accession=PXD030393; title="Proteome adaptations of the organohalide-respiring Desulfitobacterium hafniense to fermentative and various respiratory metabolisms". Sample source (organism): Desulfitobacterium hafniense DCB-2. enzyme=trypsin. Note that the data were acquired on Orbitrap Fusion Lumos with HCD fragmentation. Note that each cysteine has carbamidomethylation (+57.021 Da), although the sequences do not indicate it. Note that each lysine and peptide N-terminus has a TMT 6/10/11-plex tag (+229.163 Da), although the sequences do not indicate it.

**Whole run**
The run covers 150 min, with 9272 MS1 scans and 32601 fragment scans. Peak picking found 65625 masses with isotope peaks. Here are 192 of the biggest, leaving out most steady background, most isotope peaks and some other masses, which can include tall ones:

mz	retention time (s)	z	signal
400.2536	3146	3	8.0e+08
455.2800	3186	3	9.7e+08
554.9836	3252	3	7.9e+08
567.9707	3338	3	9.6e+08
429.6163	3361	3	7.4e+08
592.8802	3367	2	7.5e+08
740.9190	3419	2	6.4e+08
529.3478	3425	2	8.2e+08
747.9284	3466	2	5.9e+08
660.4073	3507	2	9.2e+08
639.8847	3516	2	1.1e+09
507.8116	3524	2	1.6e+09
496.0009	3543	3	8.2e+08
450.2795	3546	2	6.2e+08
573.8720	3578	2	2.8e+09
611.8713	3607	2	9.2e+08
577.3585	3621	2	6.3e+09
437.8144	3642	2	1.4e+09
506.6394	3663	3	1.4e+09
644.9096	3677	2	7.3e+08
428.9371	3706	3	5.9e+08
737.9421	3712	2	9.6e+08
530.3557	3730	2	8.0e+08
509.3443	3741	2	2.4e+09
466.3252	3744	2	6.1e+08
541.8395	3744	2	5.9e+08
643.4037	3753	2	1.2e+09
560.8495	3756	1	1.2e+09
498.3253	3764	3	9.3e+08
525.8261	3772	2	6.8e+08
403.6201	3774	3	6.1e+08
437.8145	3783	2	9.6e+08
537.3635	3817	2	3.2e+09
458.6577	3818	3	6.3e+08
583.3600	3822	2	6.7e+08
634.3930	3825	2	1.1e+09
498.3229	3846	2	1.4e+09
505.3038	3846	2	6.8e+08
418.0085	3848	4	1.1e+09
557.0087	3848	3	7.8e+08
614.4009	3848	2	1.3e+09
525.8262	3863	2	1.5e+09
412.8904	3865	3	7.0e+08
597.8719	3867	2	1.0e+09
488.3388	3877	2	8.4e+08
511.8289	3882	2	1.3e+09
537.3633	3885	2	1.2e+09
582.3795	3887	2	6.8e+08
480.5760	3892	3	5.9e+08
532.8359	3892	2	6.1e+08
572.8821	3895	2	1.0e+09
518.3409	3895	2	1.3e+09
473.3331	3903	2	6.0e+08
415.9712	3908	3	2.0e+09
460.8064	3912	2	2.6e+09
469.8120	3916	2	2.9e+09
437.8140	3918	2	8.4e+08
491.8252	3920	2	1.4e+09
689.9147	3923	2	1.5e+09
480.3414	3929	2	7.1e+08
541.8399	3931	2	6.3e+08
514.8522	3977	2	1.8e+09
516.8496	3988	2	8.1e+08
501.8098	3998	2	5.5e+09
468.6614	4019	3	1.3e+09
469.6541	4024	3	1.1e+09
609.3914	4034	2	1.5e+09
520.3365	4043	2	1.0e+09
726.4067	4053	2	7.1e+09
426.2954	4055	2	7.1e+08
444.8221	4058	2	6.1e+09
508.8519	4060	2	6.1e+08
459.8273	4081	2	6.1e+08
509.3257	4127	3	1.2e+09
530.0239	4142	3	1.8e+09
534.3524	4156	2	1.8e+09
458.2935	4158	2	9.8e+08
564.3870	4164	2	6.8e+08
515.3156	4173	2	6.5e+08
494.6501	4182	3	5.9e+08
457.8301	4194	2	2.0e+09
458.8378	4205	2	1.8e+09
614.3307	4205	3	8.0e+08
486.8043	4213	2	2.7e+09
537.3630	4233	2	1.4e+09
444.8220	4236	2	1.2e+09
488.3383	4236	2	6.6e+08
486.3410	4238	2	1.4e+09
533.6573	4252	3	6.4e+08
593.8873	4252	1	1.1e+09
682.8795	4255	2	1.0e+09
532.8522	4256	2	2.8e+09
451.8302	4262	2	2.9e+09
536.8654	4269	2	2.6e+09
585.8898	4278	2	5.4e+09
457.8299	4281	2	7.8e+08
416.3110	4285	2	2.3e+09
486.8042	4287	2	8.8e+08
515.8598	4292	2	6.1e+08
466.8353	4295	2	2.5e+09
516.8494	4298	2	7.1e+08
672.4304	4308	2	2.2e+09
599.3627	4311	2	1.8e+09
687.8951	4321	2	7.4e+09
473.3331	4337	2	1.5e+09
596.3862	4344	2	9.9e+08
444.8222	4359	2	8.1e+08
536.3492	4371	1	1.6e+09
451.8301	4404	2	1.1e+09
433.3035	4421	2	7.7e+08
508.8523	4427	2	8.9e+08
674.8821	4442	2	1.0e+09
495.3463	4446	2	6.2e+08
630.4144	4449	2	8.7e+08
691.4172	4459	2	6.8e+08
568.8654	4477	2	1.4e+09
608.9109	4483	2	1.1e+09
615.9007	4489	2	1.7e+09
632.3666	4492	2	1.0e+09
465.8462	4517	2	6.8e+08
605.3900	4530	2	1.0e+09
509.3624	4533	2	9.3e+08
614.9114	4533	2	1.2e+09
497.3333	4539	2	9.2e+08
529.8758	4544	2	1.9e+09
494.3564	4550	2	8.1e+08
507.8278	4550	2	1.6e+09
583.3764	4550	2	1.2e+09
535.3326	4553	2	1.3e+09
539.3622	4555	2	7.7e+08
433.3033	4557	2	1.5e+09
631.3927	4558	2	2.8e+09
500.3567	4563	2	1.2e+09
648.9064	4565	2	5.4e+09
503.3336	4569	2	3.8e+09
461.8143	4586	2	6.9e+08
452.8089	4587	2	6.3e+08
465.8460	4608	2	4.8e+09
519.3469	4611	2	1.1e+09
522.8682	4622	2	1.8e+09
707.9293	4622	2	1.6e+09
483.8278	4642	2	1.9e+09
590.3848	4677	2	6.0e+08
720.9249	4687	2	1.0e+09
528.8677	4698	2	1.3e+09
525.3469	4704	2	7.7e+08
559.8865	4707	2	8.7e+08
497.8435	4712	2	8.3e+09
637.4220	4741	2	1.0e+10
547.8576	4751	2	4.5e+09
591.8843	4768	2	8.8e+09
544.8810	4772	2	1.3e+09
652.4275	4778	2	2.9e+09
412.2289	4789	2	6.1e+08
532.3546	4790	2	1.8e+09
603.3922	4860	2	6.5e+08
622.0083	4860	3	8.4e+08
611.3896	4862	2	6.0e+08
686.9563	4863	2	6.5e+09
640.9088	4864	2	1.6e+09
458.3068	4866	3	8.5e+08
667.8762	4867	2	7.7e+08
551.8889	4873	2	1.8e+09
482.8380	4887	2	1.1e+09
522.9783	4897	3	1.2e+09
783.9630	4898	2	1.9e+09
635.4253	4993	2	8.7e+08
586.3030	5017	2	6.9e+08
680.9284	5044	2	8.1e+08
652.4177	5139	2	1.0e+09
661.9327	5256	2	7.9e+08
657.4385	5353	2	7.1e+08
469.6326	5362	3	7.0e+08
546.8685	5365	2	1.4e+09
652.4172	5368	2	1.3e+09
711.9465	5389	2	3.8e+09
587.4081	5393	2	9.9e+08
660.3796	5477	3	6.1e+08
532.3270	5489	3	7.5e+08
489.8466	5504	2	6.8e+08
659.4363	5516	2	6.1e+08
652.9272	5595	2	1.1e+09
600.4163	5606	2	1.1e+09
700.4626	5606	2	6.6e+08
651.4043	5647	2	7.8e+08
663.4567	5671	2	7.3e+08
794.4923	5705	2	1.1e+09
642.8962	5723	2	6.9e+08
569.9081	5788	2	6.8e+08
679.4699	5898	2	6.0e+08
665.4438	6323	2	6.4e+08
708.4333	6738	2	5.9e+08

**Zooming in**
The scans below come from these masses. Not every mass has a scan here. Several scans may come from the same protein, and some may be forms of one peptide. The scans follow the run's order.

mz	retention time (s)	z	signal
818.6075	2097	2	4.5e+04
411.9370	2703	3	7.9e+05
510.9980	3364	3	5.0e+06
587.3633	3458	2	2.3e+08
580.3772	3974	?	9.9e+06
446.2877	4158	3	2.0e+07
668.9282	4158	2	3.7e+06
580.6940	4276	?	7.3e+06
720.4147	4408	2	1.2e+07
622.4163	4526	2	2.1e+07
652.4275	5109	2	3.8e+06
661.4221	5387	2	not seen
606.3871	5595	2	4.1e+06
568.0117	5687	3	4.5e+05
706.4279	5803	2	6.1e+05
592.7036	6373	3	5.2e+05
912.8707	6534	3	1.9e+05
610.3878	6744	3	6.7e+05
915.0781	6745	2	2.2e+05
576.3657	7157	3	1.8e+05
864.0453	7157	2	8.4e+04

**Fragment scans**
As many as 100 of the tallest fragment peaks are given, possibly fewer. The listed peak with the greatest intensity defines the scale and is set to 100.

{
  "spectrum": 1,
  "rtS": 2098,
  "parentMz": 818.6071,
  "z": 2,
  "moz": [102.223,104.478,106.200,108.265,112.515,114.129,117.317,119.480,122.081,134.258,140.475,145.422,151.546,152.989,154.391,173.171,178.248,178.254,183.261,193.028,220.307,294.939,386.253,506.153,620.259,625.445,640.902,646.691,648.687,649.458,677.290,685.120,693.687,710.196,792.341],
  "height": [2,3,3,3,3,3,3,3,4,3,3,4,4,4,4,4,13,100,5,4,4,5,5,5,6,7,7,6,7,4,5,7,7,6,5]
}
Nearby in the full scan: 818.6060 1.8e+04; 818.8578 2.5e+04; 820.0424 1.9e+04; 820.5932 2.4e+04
Labelled peaks: -
Sequence: unknown

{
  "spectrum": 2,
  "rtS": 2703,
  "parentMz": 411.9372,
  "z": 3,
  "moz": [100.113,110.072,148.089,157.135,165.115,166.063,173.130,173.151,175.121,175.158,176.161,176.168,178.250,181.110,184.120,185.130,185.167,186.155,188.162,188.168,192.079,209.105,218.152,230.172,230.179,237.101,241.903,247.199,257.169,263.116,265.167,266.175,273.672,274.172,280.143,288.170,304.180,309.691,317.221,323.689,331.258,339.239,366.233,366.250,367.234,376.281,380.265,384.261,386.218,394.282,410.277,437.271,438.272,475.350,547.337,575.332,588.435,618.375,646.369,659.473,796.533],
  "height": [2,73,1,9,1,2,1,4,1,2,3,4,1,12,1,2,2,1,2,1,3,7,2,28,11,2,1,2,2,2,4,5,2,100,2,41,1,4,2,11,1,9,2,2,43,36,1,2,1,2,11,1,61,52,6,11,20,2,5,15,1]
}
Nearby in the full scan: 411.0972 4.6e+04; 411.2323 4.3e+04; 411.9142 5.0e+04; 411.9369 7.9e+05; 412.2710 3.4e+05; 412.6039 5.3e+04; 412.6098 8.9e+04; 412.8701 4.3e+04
Labelled peaks:
y1 +K: 376.281
y2 +V: 475.350
y3 +I: 588.435
y4 +A: 659.473
y5 +H: 796.533
b1 +H: 367.234
b1 2+: 184.120
b2 +A: 438.272
b3 +H: 575.332
b3 2+: 288.170
b4 +A: 646.369
b4 2+: 323.689
a1: 339.239
a2: 410.277
a3: 547.337
a4: 618.375
internal AI-CO: 157.135
internal AH-CO: 181.110
internal AI: 185.130
internal AH: 209.105
internal AHA: 280.143
immonium H: 110.072
whole tag: 230.172
Sequence: HAHAIVK
Certainty: confident, 99%

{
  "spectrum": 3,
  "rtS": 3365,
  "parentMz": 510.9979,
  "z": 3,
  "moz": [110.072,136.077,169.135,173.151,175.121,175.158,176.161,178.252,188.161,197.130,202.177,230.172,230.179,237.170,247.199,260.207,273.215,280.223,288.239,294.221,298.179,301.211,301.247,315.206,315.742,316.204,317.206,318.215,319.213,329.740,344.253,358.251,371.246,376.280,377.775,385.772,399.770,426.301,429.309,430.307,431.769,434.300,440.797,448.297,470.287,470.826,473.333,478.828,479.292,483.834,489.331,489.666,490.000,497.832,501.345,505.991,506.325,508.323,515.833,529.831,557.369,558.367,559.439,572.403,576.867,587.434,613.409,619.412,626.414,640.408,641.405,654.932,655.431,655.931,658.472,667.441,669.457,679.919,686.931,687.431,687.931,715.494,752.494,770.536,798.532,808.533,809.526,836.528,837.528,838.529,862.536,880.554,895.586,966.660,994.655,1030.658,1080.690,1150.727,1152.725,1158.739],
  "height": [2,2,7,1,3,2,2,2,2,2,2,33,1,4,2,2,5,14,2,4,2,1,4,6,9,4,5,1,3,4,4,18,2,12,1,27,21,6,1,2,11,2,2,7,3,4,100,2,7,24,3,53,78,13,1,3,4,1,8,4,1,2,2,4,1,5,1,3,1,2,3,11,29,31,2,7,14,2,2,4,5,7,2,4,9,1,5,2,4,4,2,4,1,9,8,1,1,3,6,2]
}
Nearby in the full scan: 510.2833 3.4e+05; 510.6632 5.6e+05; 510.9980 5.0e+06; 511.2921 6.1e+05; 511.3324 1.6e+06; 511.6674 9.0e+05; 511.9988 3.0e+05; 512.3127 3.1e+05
Labelled peaks:
y1 +K: 376.280
y2 +P: 473.333
y2 2+: 237.170
y3 +V: 572.403
y4 +P: 669.457
b1 +K: 587.434
b1 2+: 294.221
b2 +A: 658.472
b2 2+: 329.740
b3 +G: 715.494
b3 2+: 358.251
b4 +M[Oxidation]: 862.536
b4 2+: 431.769
b6 2+ +PV: 529.831
y5-CH4SO: 752.494
y7-CH4SO: 880.554
b4-CH4SO: 798.532
b5-CH4SO: 895.586
b6-CH4SO: 994.655
a1: 559.439
p-CH4SO 3+: 489.666
whole tag: 230.172
p-CH4SO 3+ isotope: 490.000
Sequence: KAGM[Oxidation]PVPK
Certainty: confident, 99%

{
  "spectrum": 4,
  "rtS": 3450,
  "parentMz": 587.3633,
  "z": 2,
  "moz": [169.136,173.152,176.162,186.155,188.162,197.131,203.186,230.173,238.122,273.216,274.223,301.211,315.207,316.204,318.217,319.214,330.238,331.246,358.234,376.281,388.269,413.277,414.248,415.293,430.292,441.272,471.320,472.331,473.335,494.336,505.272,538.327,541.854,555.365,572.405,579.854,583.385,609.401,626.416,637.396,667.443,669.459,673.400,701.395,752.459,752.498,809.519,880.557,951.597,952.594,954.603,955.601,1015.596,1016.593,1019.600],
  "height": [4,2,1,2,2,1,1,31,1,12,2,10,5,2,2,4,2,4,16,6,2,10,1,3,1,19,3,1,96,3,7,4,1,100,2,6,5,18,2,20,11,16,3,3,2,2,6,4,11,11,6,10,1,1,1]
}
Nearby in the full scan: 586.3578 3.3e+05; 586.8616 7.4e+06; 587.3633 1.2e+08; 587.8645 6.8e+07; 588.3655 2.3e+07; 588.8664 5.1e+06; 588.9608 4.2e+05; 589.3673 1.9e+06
Compared with scan 3, this peptide measures about 357.26 Da lighter. Recurring here: scan 3's y1, y2, y3 and y4. Shifted by that mass: that scan's b2 to 301.211 (b1 here), b3 to 358.234 (b2 here), b4 to 505.272 (b3 here).
Labelled peaks:
y1 +K: 376.281
y2 +P: 473.335
y3 +V: 572.405
y4 +P: 669.459
b1 +A: 301.211
b2 +G: 358.234
b3 +M[Oxidation]: 505.272
b5 +PV: 701.395
y5-CH4SO: 752.498
y6-CH4SO: 809.519
b3-CH4SO: 441.272
b4-CH4SO: 538.327
b5-CH4SO: 637.396
a1: 273.216
a2: 330.238
a5: 673.400
p-CH4SO 2+: 555.365
internal PV-CO: 169.136
internal PV: 197.131
whole tag: 230.173
Sequence: AGM[Oxidation]PVPK
Certainty: confident, 99%

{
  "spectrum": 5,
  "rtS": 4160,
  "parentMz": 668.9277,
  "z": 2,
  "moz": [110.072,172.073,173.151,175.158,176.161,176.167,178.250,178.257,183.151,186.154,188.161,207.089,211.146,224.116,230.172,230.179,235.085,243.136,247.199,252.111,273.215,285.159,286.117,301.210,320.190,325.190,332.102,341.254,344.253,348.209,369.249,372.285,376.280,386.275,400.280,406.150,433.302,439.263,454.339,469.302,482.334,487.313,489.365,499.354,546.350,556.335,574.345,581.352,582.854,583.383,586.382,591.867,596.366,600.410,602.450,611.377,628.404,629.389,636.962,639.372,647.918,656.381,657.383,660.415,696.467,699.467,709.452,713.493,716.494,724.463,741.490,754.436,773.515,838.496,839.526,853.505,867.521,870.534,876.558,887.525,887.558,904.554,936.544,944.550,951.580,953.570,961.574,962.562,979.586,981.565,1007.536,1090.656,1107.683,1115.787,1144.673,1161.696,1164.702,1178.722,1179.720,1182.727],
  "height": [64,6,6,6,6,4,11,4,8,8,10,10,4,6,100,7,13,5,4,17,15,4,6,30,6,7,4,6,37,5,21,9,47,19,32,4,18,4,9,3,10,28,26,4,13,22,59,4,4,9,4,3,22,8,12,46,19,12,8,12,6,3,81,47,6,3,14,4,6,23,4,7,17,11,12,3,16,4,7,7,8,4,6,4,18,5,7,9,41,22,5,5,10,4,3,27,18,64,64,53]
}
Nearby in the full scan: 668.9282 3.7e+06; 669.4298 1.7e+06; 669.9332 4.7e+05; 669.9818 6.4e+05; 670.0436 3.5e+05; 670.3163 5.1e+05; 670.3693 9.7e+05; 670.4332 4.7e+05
Labelled peaks:
y1 +K: 376.280
y2 +G: 433.302
y3 +Y: 596.366
y4 +I: 709.452
y5 +E: 838.496
y6 +I: 951.580
b1 +R: 386.275
b3 +IE: 628.404
b4 +I: 741.490
b5 +Y: 904.554
b6 +G: 961.574
b2-NH3: 482.334
b3-NH3: 611.377
b4-NH3: 724.463
b5-NH3: 887.525
b6-NH3: 944.550
a3: 600.410
a4: 713.493
a5: 876.558
p-NH3 2+: 660.415
whole tag: 230.172
Sequence: RIEIYGK
Certainty: confident, 99%

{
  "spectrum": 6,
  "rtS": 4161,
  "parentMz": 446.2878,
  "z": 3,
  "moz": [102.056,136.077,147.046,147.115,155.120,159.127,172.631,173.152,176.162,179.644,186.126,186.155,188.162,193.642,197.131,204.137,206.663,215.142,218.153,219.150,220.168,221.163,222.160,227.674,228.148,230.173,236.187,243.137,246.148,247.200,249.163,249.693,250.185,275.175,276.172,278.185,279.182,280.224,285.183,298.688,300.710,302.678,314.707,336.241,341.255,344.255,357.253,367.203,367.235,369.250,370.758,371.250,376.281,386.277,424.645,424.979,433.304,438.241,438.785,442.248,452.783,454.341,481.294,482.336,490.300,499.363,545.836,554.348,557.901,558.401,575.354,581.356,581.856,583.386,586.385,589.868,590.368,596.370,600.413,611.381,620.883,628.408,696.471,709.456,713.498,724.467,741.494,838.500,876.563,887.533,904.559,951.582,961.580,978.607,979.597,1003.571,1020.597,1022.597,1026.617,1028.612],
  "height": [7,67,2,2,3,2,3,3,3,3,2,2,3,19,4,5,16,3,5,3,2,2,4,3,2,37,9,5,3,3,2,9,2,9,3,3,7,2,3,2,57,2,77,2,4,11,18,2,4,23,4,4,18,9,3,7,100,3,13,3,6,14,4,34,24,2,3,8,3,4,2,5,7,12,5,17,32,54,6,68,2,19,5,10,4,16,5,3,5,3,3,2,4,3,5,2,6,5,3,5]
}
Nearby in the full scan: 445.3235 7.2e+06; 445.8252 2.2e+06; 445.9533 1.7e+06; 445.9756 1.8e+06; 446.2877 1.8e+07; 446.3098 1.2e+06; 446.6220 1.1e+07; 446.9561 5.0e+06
The same neutral mass as scan 5, at another charge and at about the same time. The peaks in common include that scan's b5, b6, y1, y2, y3, y4, y5 and y6.
Labelled peaks:
y1 +K: 376.281
y2 +G: 433.304
y3 +Y: 596.370
y3 2+: 298.688
y4 +I: 709.456
y5 +E: 838.500
y6 +I: 951.582
b1 +R: 386.277
b1 2+: 193.642
b2 +I: 499.363
b2 2+: 250.185
b3 +E: 628.408
b3 2+: 314.707
b4 +I: 741.494
b4 2+: 371.250
b5 +Y: 904.559
b5 2+: 452.783
b6 +G: 961.580
b6 2+: 481.294
b2-NH3: 482.336
b3-NH3: 611.381
b4-NH3: 724.467
b5-NH3: 887.533
a3: 600.413
a4: 713.498
a5: 876.563
internal IE-CO: 215.142
internal IE: 243.137
immonium E: 102.056
immonium Y: 136.077
whole tag: 230.173
Sequence: RIEIYGK
Certainty: confident, 99%

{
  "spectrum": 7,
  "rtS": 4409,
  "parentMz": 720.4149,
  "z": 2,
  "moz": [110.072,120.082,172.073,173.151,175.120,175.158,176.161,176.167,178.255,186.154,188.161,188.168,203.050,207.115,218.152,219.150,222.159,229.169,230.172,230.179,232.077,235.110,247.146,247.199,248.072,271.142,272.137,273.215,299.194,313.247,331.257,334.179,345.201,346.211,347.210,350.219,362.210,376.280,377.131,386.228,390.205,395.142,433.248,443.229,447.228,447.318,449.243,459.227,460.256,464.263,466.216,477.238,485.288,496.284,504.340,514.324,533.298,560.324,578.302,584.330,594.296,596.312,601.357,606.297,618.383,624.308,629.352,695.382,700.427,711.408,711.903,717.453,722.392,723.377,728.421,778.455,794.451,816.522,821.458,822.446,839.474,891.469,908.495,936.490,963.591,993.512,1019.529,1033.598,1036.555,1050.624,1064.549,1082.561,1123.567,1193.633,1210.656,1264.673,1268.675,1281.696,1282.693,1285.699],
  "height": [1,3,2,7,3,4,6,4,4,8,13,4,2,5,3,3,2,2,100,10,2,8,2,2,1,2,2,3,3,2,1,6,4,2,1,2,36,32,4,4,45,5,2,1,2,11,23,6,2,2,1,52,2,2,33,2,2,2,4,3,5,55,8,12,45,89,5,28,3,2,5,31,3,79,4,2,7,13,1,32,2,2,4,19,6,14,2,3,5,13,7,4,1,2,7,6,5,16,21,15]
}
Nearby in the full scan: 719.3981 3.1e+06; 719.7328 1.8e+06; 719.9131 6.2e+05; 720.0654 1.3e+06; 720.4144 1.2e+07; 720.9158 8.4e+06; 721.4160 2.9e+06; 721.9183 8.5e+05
Labelled peaks:
y1 +K: 376.280
y2 +A: 447.318
y3 +G: 504.340
y4 +N: 618.383
y5 +V: 717.453
y6 +V: 816.522
y7 +F: 963.591
y8 +S: 1050.624
b1 +C: 390.205
b2 +S: 477.238
b3 +F: 624.308
b4 +V: 723.377
b5 +V: 822.446
b6 +N: 936.490
b7 +G: 993.512
b8 +A: 1064.549
y4-NH3: 601.357
y5-NH3: 700.427
y8-NH3: 1033.598
b2-H2O: 459.227
b3-H2O: 606.297
a1: 362.210
a2: 449.243
a3: 596.312
a4: 695.382
a5: 794.451
a6: 908.495
a8: 1036.555
p-H2O 2+: 711.408
p-NH3 2+: 711.903
internal NG: 172.073
internal SF-CO: 207.115
internal FV-CO: 219.150
internal SF: 235.110
internal FV: 247.146
internal VNG: 271.142
internal SFV: 334.179
internal SFVV: 433.248
internal FVVN: 460.256
immonium F: 120.082
whole tag: 230.172
Sequence: CSFVVNGAK
Certainty: confident, 99%

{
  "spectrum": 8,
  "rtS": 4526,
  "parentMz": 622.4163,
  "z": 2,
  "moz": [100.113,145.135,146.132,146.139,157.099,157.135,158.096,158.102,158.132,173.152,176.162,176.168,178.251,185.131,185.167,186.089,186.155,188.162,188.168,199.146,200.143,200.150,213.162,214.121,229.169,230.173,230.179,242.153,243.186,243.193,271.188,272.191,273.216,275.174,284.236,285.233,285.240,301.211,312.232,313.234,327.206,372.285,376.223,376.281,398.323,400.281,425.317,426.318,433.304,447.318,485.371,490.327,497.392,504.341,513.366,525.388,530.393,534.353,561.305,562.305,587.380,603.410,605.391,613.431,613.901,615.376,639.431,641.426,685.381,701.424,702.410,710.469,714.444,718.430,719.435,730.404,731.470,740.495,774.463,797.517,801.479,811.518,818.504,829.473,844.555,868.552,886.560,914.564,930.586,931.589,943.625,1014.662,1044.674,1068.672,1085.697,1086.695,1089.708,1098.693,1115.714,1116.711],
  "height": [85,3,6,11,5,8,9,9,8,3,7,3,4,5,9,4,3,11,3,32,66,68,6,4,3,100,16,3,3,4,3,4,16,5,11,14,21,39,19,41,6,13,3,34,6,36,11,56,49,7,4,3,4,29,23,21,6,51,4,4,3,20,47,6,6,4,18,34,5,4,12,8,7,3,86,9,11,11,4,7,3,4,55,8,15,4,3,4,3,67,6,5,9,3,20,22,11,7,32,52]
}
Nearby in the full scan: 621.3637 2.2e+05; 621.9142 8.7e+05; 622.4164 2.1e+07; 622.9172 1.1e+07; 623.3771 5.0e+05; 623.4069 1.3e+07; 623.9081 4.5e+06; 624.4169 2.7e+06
Labelled peaks:
y1 +K: 376.281
y2 +A: 447.318
y3 +G: 504.341
y4 +V: 603.410
y5 +Q: 731.470
y6 +L: 844.555
y7 +V: 943.625
b1 +A: 301.211
b2 +V: 400.281
b3 +L: 513.366
b4 +Q: 641.426
b5 +V: 740.495
b6 +G: 797.517
b7 +A: 868.552
y5-NH3: 714.444
a1: 273.216
a2: 372.285
a3: 485.371
a4: 613.431
p-NH3 2+: 613.901
whole tag: 230.173
Sequence: AVLQVGAK
Certainty: confident, 99%

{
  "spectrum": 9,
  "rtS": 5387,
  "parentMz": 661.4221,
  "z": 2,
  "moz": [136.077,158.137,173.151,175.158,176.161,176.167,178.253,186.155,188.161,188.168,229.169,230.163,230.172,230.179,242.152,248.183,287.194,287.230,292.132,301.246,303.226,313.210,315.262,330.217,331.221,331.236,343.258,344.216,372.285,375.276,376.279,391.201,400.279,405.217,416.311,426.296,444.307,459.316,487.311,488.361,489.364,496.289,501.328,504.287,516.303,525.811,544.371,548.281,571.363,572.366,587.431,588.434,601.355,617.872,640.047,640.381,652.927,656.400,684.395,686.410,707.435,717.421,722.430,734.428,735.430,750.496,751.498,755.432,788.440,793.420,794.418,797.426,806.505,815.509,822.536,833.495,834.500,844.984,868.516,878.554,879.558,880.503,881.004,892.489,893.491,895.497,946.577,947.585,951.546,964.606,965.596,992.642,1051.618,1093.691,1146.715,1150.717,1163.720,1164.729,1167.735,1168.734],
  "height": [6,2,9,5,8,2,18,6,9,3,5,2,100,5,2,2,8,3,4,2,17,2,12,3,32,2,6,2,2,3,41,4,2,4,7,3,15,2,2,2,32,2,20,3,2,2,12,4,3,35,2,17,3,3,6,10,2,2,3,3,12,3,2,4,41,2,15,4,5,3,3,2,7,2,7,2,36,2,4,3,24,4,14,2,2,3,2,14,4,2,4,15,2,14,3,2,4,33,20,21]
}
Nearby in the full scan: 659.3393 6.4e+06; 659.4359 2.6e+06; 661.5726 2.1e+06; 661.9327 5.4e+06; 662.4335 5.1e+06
Labelled peaks:
y1 +K: 376.279
y2 +L: 489.364
b1 +N: 344.216
b3 +AT: 516.303
b5 +IG: 686.410
whole tag: 230.172
Sequence: NATIGFLK
Certainty: probable, 90%
Further peaks fit a co-eluting peptide: TLGAYVLK/2 at m/z 661.93, with b2 444.307, b3 501.328, b4 572.366, y3 588.434, b5 735.430, y4 751.498, y5 822.536, b6 834.500, y6 879.558, b7 947.585, y7 992.642

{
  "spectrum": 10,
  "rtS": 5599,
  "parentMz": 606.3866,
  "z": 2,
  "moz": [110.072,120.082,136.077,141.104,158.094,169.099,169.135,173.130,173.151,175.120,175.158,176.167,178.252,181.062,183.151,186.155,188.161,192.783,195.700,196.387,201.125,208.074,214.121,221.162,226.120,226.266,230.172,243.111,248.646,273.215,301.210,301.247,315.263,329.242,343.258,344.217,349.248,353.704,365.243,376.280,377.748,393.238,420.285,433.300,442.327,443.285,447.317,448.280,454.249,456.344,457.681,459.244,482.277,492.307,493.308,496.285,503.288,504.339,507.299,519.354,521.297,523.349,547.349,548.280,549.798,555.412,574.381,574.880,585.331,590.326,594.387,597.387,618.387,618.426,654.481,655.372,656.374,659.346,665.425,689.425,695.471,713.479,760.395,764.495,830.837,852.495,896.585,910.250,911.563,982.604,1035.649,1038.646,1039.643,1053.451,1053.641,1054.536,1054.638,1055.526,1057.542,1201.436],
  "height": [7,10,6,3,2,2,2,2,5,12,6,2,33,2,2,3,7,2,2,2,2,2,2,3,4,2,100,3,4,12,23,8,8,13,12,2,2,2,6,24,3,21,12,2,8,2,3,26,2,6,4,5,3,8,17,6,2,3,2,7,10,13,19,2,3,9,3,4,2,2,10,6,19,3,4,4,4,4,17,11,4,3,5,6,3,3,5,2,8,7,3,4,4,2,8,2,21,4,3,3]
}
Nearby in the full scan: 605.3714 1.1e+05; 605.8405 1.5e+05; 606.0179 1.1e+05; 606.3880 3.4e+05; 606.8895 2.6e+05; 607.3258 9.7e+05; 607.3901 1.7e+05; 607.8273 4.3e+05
Labelled peaks:
y1 +K: 376.280
y2 +F: 523.349
y3 +A: 594.387
y4 +A: 665.425
y5 +V: 764.495
y6 +F: 911.563
b1 +A: 301.210
b2 +F: 448.280
b3 +V: 547.349
b4 +A: 618.387
b5 +A: 689.425
a1: 273.215
a2: 420.285
a3: 519.354
p-H2O 2+: 597.387
immonium F: 120.082
whole tag: 230.172
Sequence: AFVAAFK
Certainty: confident, 99%

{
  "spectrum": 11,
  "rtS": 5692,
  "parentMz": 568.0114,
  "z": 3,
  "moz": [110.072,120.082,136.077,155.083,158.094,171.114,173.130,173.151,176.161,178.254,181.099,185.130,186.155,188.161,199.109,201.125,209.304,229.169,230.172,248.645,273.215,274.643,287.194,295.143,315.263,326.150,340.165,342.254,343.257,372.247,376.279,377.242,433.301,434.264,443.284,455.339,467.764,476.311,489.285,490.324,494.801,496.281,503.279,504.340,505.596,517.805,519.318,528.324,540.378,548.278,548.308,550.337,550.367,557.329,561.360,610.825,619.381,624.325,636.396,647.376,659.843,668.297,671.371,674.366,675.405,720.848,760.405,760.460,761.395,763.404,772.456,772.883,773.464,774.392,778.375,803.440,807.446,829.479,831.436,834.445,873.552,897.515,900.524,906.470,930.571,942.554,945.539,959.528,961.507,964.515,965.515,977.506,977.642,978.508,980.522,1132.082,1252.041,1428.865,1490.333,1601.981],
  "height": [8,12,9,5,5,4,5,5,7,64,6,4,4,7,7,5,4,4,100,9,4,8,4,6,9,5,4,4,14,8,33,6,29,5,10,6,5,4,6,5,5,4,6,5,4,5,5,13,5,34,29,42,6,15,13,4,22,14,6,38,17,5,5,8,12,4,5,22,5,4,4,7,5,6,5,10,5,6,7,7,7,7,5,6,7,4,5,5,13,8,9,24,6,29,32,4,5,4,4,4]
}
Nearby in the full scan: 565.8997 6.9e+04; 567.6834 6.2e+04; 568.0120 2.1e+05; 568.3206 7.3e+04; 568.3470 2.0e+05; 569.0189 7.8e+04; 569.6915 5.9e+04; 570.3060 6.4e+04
Labelled peaks:
y1 +K: 376.279
y2 +G: 433.301
y3 +A: 504.340
y4 +G: 561.360
y5 +N: 675.405
y6 +P: 772.456
y7 +G: 829.479
y9 2+ +IL: 528.324
b1 +G: 287.194
b2 +F: 434.264
b3 +N: 548.308
b4 +V: 647.376
b5 +I: 760.460
b6 +L: 873.552
b7 +G: 930.571
a4: 619.381
internal GPNG: 326.150
internal PNGA: 340.165
immonium F: 120.082
whole tag: 230.172
Sequence: GFNVILGPNGAGK
Certainty: confident, 99%

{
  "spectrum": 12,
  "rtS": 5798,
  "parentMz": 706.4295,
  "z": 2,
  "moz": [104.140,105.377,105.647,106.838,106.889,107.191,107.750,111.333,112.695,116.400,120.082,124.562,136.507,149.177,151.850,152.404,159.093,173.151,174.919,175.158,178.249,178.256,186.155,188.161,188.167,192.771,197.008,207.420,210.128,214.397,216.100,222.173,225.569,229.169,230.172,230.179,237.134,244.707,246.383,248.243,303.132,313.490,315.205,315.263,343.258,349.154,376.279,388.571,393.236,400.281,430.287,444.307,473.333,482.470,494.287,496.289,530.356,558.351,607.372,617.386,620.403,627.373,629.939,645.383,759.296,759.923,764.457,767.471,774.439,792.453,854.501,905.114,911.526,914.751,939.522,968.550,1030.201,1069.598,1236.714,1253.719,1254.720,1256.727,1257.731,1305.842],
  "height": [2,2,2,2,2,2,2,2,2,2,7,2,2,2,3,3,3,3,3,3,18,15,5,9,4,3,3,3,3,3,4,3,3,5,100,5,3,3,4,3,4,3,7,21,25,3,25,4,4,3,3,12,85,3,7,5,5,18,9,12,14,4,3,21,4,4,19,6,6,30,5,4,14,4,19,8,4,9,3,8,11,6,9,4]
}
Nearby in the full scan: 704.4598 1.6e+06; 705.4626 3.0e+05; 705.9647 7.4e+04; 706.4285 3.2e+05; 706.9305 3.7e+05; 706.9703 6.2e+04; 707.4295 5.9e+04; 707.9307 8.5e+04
Labelled peaks:
y1 +K: 376.279
y2 +P: 473.333
y3 +F: 620.403
y4 +F: 767.471
y5 +S: 854.501
y6 +N: 968.550
y7 +T: 1069.598
b1 +L: 343.258
b2 +T: 444.307
b3 +N: 558.351
b4 +S: 645.383
b5 +F: 792.453
b6 +F: 939.522
b4-H2O: 627.373
b5-H2O: 774.439
a1: 315.263
a3: 530.356
a4: 617.386
a5: 764.457
a6: 911.526
internal TN: 216.100
internal TNS: 303.132
internal NSF: 349.154
immonium F: 120.082
whole tag: 230.172
Sequence: LTNSFFPK
Certainty: confident, 99%

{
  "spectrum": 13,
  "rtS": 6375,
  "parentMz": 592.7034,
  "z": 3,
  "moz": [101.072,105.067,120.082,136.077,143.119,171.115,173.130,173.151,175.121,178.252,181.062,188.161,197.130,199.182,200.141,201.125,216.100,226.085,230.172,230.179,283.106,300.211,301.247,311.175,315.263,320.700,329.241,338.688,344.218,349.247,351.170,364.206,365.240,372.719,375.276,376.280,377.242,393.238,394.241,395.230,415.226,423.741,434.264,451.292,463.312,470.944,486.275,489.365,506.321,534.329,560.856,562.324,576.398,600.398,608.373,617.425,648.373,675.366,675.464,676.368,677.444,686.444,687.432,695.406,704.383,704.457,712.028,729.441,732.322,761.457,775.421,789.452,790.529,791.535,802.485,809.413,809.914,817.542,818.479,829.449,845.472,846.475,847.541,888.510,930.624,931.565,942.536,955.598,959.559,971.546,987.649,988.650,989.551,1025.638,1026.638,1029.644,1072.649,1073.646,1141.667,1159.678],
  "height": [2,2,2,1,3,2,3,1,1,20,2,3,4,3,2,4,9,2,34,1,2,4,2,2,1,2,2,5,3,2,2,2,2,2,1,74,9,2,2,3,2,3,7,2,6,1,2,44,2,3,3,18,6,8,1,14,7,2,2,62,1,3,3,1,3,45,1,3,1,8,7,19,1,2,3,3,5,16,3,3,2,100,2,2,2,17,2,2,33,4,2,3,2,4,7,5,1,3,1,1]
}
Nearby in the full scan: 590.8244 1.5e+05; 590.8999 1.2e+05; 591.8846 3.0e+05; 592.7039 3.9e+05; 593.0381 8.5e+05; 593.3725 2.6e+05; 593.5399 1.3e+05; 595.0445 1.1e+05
Labelled peaks:
y1 +K: 376.280
y2 +I: 489.365
y3 +Q: 617.425
y4 +S: 704.457
y5 +I: 817.542
y6 +I: 930.624
y7 +G: 987.649
b1 +F: 377.242
b2 +G: 434.264
b3 +Q: 562.324
b4 +N: 676.368
b5 +L: 789.452
b6 +G: 846.475
b7 +I: 959.559
b8 +I: 1072.649
b9 +S: 1159.678
y3-NH3: 600.398
y4-H2O: 686.444
y4-NH3: 687.432
y4-NH3 2+: 344.218
b6-NH3: 829.449
b7-NH3: 942.536
b9-H2O: 1141.667
a1: 349.247
a3: 534.329
a4: 648.373
a5: 761.457
a6: 818.479
a7: 931.565
internal LG-CO: 143.119
internal LG: 171.115
internal IS-CO: 173.130
internal IS: 201.125
internal SQ: 216.100
immonium Q: 101.072
immonium F: 120.082
whole tag: 230.172
y7 isotope: 988.650
Sequence: FGQNLGIISQIK
Certainty: confident, 99%

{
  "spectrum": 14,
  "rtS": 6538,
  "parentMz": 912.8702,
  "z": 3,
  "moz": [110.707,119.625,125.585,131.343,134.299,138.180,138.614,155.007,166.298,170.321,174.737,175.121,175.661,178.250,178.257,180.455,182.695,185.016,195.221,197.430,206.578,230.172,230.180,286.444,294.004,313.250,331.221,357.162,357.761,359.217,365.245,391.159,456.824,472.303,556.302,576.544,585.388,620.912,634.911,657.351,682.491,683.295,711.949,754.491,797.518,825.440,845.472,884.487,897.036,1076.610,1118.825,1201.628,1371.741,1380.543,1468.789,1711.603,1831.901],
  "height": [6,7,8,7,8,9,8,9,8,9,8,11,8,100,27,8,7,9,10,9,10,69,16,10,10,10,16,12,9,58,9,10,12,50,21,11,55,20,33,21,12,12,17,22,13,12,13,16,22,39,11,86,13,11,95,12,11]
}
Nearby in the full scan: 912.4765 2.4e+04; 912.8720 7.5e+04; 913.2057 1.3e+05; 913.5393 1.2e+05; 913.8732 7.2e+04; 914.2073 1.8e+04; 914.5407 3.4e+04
Labelled peaks:
y1 +R: 175.121
y7: 845.472
y10 +PCV: 1201.628
y12 +GL: 1371.741
y13 +P: 1468.789
y17 2+: 1076.610
b1 +E: 359.217
b2 +I: 472.303
b3 +L: 585.388
b7 2+: 634.911
b9 2+ +PG: 711.949
b12 2+ +LPC: 897.036
a1: 331.221
internal PCV: 357.162
whole tag: 230.172
Sequence: EILPTQKPGLPCVLLLCGNR
Certainty: confident, 99%

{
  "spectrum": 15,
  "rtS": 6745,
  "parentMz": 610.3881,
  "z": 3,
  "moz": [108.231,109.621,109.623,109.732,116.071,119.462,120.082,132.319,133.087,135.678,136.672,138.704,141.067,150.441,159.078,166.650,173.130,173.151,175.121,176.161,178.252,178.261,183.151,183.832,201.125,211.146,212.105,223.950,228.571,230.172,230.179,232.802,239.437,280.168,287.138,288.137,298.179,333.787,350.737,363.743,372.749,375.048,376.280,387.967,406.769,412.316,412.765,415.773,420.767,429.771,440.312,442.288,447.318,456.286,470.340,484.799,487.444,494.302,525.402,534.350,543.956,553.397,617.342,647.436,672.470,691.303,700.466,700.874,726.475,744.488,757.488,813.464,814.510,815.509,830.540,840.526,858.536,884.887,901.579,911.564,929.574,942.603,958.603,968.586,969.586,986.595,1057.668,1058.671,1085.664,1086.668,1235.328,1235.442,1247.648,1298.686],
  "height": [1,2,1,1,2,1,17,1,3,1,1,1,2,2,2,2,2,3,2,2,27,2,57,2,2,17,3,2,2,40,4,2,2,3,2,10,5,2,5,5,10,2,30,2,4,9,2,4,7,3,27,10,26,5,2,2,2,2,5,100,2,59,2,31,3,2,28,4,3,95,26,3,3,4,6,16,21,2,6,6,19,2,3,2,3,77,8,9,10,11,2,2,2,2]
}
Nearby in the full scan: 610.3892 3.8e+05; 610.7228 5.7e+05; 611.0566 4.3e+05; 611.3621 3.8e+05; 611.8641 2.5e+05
Labelled peaks:
y1 +K: 376.280
y2 +A: 447.318
y3 +S: 534.350
y4 +L: 647.436
y5 +P: 744.488
y5 2+: 372.749
b2 +PL: 440.312
b3 +L: 553.397
b4 +F: 700.466
b5 +G: 757.488
b6 +T: 858.536
b7 +A: 929.574
b8 +G: 986.595
b9 +V: 1085.664
y5-H2O: 726.475
y5-H2O 2+: 363.743
b6-H2O: 840.526
b7-H2O: 911.564
b8-H2O: 968.586
a2: 412.316
a3: 525.402
a4: 672.470
a6: 830.540
a7: 901.579
a8: 958.603
a9: 1057.668
internal GT-H2O: 141.067
internal GT: 159.078
internal LS-CO: 173.130
internal PL-CO: 183.151
internal LS: 201.125
internal PL: 211.146
internal PLS-H2O: 280.168
internal GTAG: 287.138
internal PLS: 298.179
immonium F: 120.082
whole tag: 230.172
b8-H2O isotope: 969.586
a9 isotope: 1058.671
b9 isotope: 1086.668
Sequence: PLLFGTAGVPLSAK
Certainty: confident, 99%

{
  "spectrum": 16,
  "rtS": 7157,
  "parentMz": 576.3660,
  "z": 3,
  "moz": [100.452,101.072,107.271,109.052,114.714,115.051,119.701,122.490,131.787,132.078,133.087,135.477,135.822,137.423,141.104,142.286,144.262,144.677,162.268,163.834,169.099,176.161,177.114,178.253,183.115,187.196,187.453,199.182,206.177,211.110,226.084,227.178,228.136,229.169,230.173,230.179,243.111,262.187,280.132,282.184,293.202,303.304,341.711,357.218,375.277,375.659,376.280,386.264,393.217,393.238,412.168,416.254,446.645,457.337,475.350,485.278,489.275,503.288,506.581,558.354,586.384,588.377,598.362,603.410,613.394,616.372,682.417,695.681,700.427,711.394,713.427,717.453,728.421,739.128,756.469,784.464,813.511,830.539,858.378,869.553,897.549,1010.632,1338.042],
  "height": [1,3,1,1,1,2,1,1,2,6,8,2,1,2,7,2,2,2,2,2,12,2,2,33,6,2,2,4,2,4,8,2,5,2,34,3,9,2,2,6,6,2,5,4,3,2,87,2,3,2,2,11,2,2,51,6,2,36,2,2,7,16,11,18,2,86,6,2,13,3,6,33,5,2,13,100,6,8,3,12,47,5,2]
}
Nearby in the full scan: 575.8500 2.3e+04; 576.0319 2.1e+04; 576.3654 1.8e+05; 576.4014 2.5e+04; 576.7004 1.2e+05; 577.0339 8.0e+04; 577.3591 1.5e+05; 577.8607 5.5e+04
Labelled peaks:
y1 +K: 376.280
y2 +V: 475.350
y3 +Q: 603.410
y4 +N: 717.453
y5 +L: 830.539
b1 +W: 416.254
b2 +S: 503.288
b3 +I: 616.372
b4 +P: 713.427
b5 +A: 784.464
b6 +L: 897.549
b7 +L: 1010.632
y2-H2O: 457.337
y3-NH3: 586.384
y4-NH3: 700.427
y5-NH3: 813.511
b2-H2O: 485.278
b3-H2O: 598.362
a3: 588.377
a5: 756.469
a6: 869.553
internal PA-CO: 141.104
internal PA: 169.099
internal LL-CO: 199.182
internal LL: 227.178
internal LN: 228.136
internal NQ: 243.111
internal IPA: 282.184
immonium Q: 101.072
whole tag: 230.173
Sequence: WSIPALLNQVK
Certainty: confident, 99%

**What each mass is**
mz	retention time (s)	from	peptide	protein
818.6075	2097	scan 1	unlabelled	-
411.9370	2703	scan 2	HAHAIVK	Succinate--CoA ligase (ADP-forming) (B8G051)
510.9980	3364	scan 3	KAGM[Oxidation]PVPK	Succinate--CoA ligase (ADP-forming) (B8G051)
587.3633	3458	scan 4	AGM[Oxidation]PVPK	Succinate--CoA ligase (ADP-forming) (B8G051)
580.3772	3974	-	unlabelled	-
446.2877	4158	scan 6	RIEIYGK	Succinate--CoA ligase (ADP-forming) (B8G051)
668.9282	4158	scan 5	RIEIYGK	Succinate--CoA ligase (ADP-forming) (B8G051)
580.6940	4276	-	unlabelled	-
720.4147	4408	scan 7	CSFVVNGAK	Succinate--CoA ligase (ADP-forming) (B8G051)
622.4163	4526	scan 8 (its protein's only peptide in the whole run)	AVLQVGAK	Stage 0 sporulation protein A homolog (B8G137) (rests on one peptide)
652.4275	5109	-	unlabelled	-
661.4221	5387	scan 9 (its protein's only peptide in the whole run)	NATIGFLK	Sporulation integral membrane protein YtvI (B8FYM4) (rests on one peptide)
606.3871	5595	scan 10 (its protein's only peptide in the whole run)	AFVAAFK	Transcriptional regulator, AraC family (B8FQ37) (rests on one peptide)
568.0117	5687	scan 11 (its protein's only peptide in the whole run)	GFNVILGPNGAGK	ABC transporter related (B8FXZ1) (rests on one peptide)
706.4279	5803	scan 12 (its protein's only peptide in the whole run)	LTNSFFPK	Methyltransferase MtaA/CmuA family (B8FRW8) (rests on one peptide)
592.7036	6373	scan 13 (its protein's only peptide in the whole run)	FGQNLGIISQIK	Polyprenyl synthetase (B8G1F2) (rests on one peptide)
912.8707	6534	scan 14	EILPTQKPGLPCVLLLCGNR	Succinate--CoA ligase (ADP-forming) (B8G051)
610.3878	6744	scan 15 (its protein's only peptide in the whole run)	PLLFGTAGVPLSAK	Xylose isomerase domain protein TIM barrel (B8FRH9) (rests on one peptide)
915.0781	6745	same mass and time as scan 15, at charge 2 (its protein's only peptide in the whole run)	PLLFGTAGVPLSAK	Xylose isomerase domain protein TIM barrel (B8FRH9) (rests on one peptide)
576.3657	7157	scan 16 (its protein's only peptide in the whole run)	WSIPALLNQVK	Acetolactate synthase (B8FQU7) (rests on one peptide)
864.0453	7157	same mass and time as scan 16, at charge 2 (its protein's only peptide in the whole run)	WSIPALLNQVK	Acetolactate synthase (B8FQU7) (rests on one peptide)

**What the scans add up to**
- Scans 2, 3, 4, 5, 6, 7 and 14: 6 peptides of Succinate--CoA ligase (ADP-forming) (Dhaf_3089, B8G051). These scans cover residues 15-22, 103-111, 337-343, 347-366 and 390-396 of its 425 residues.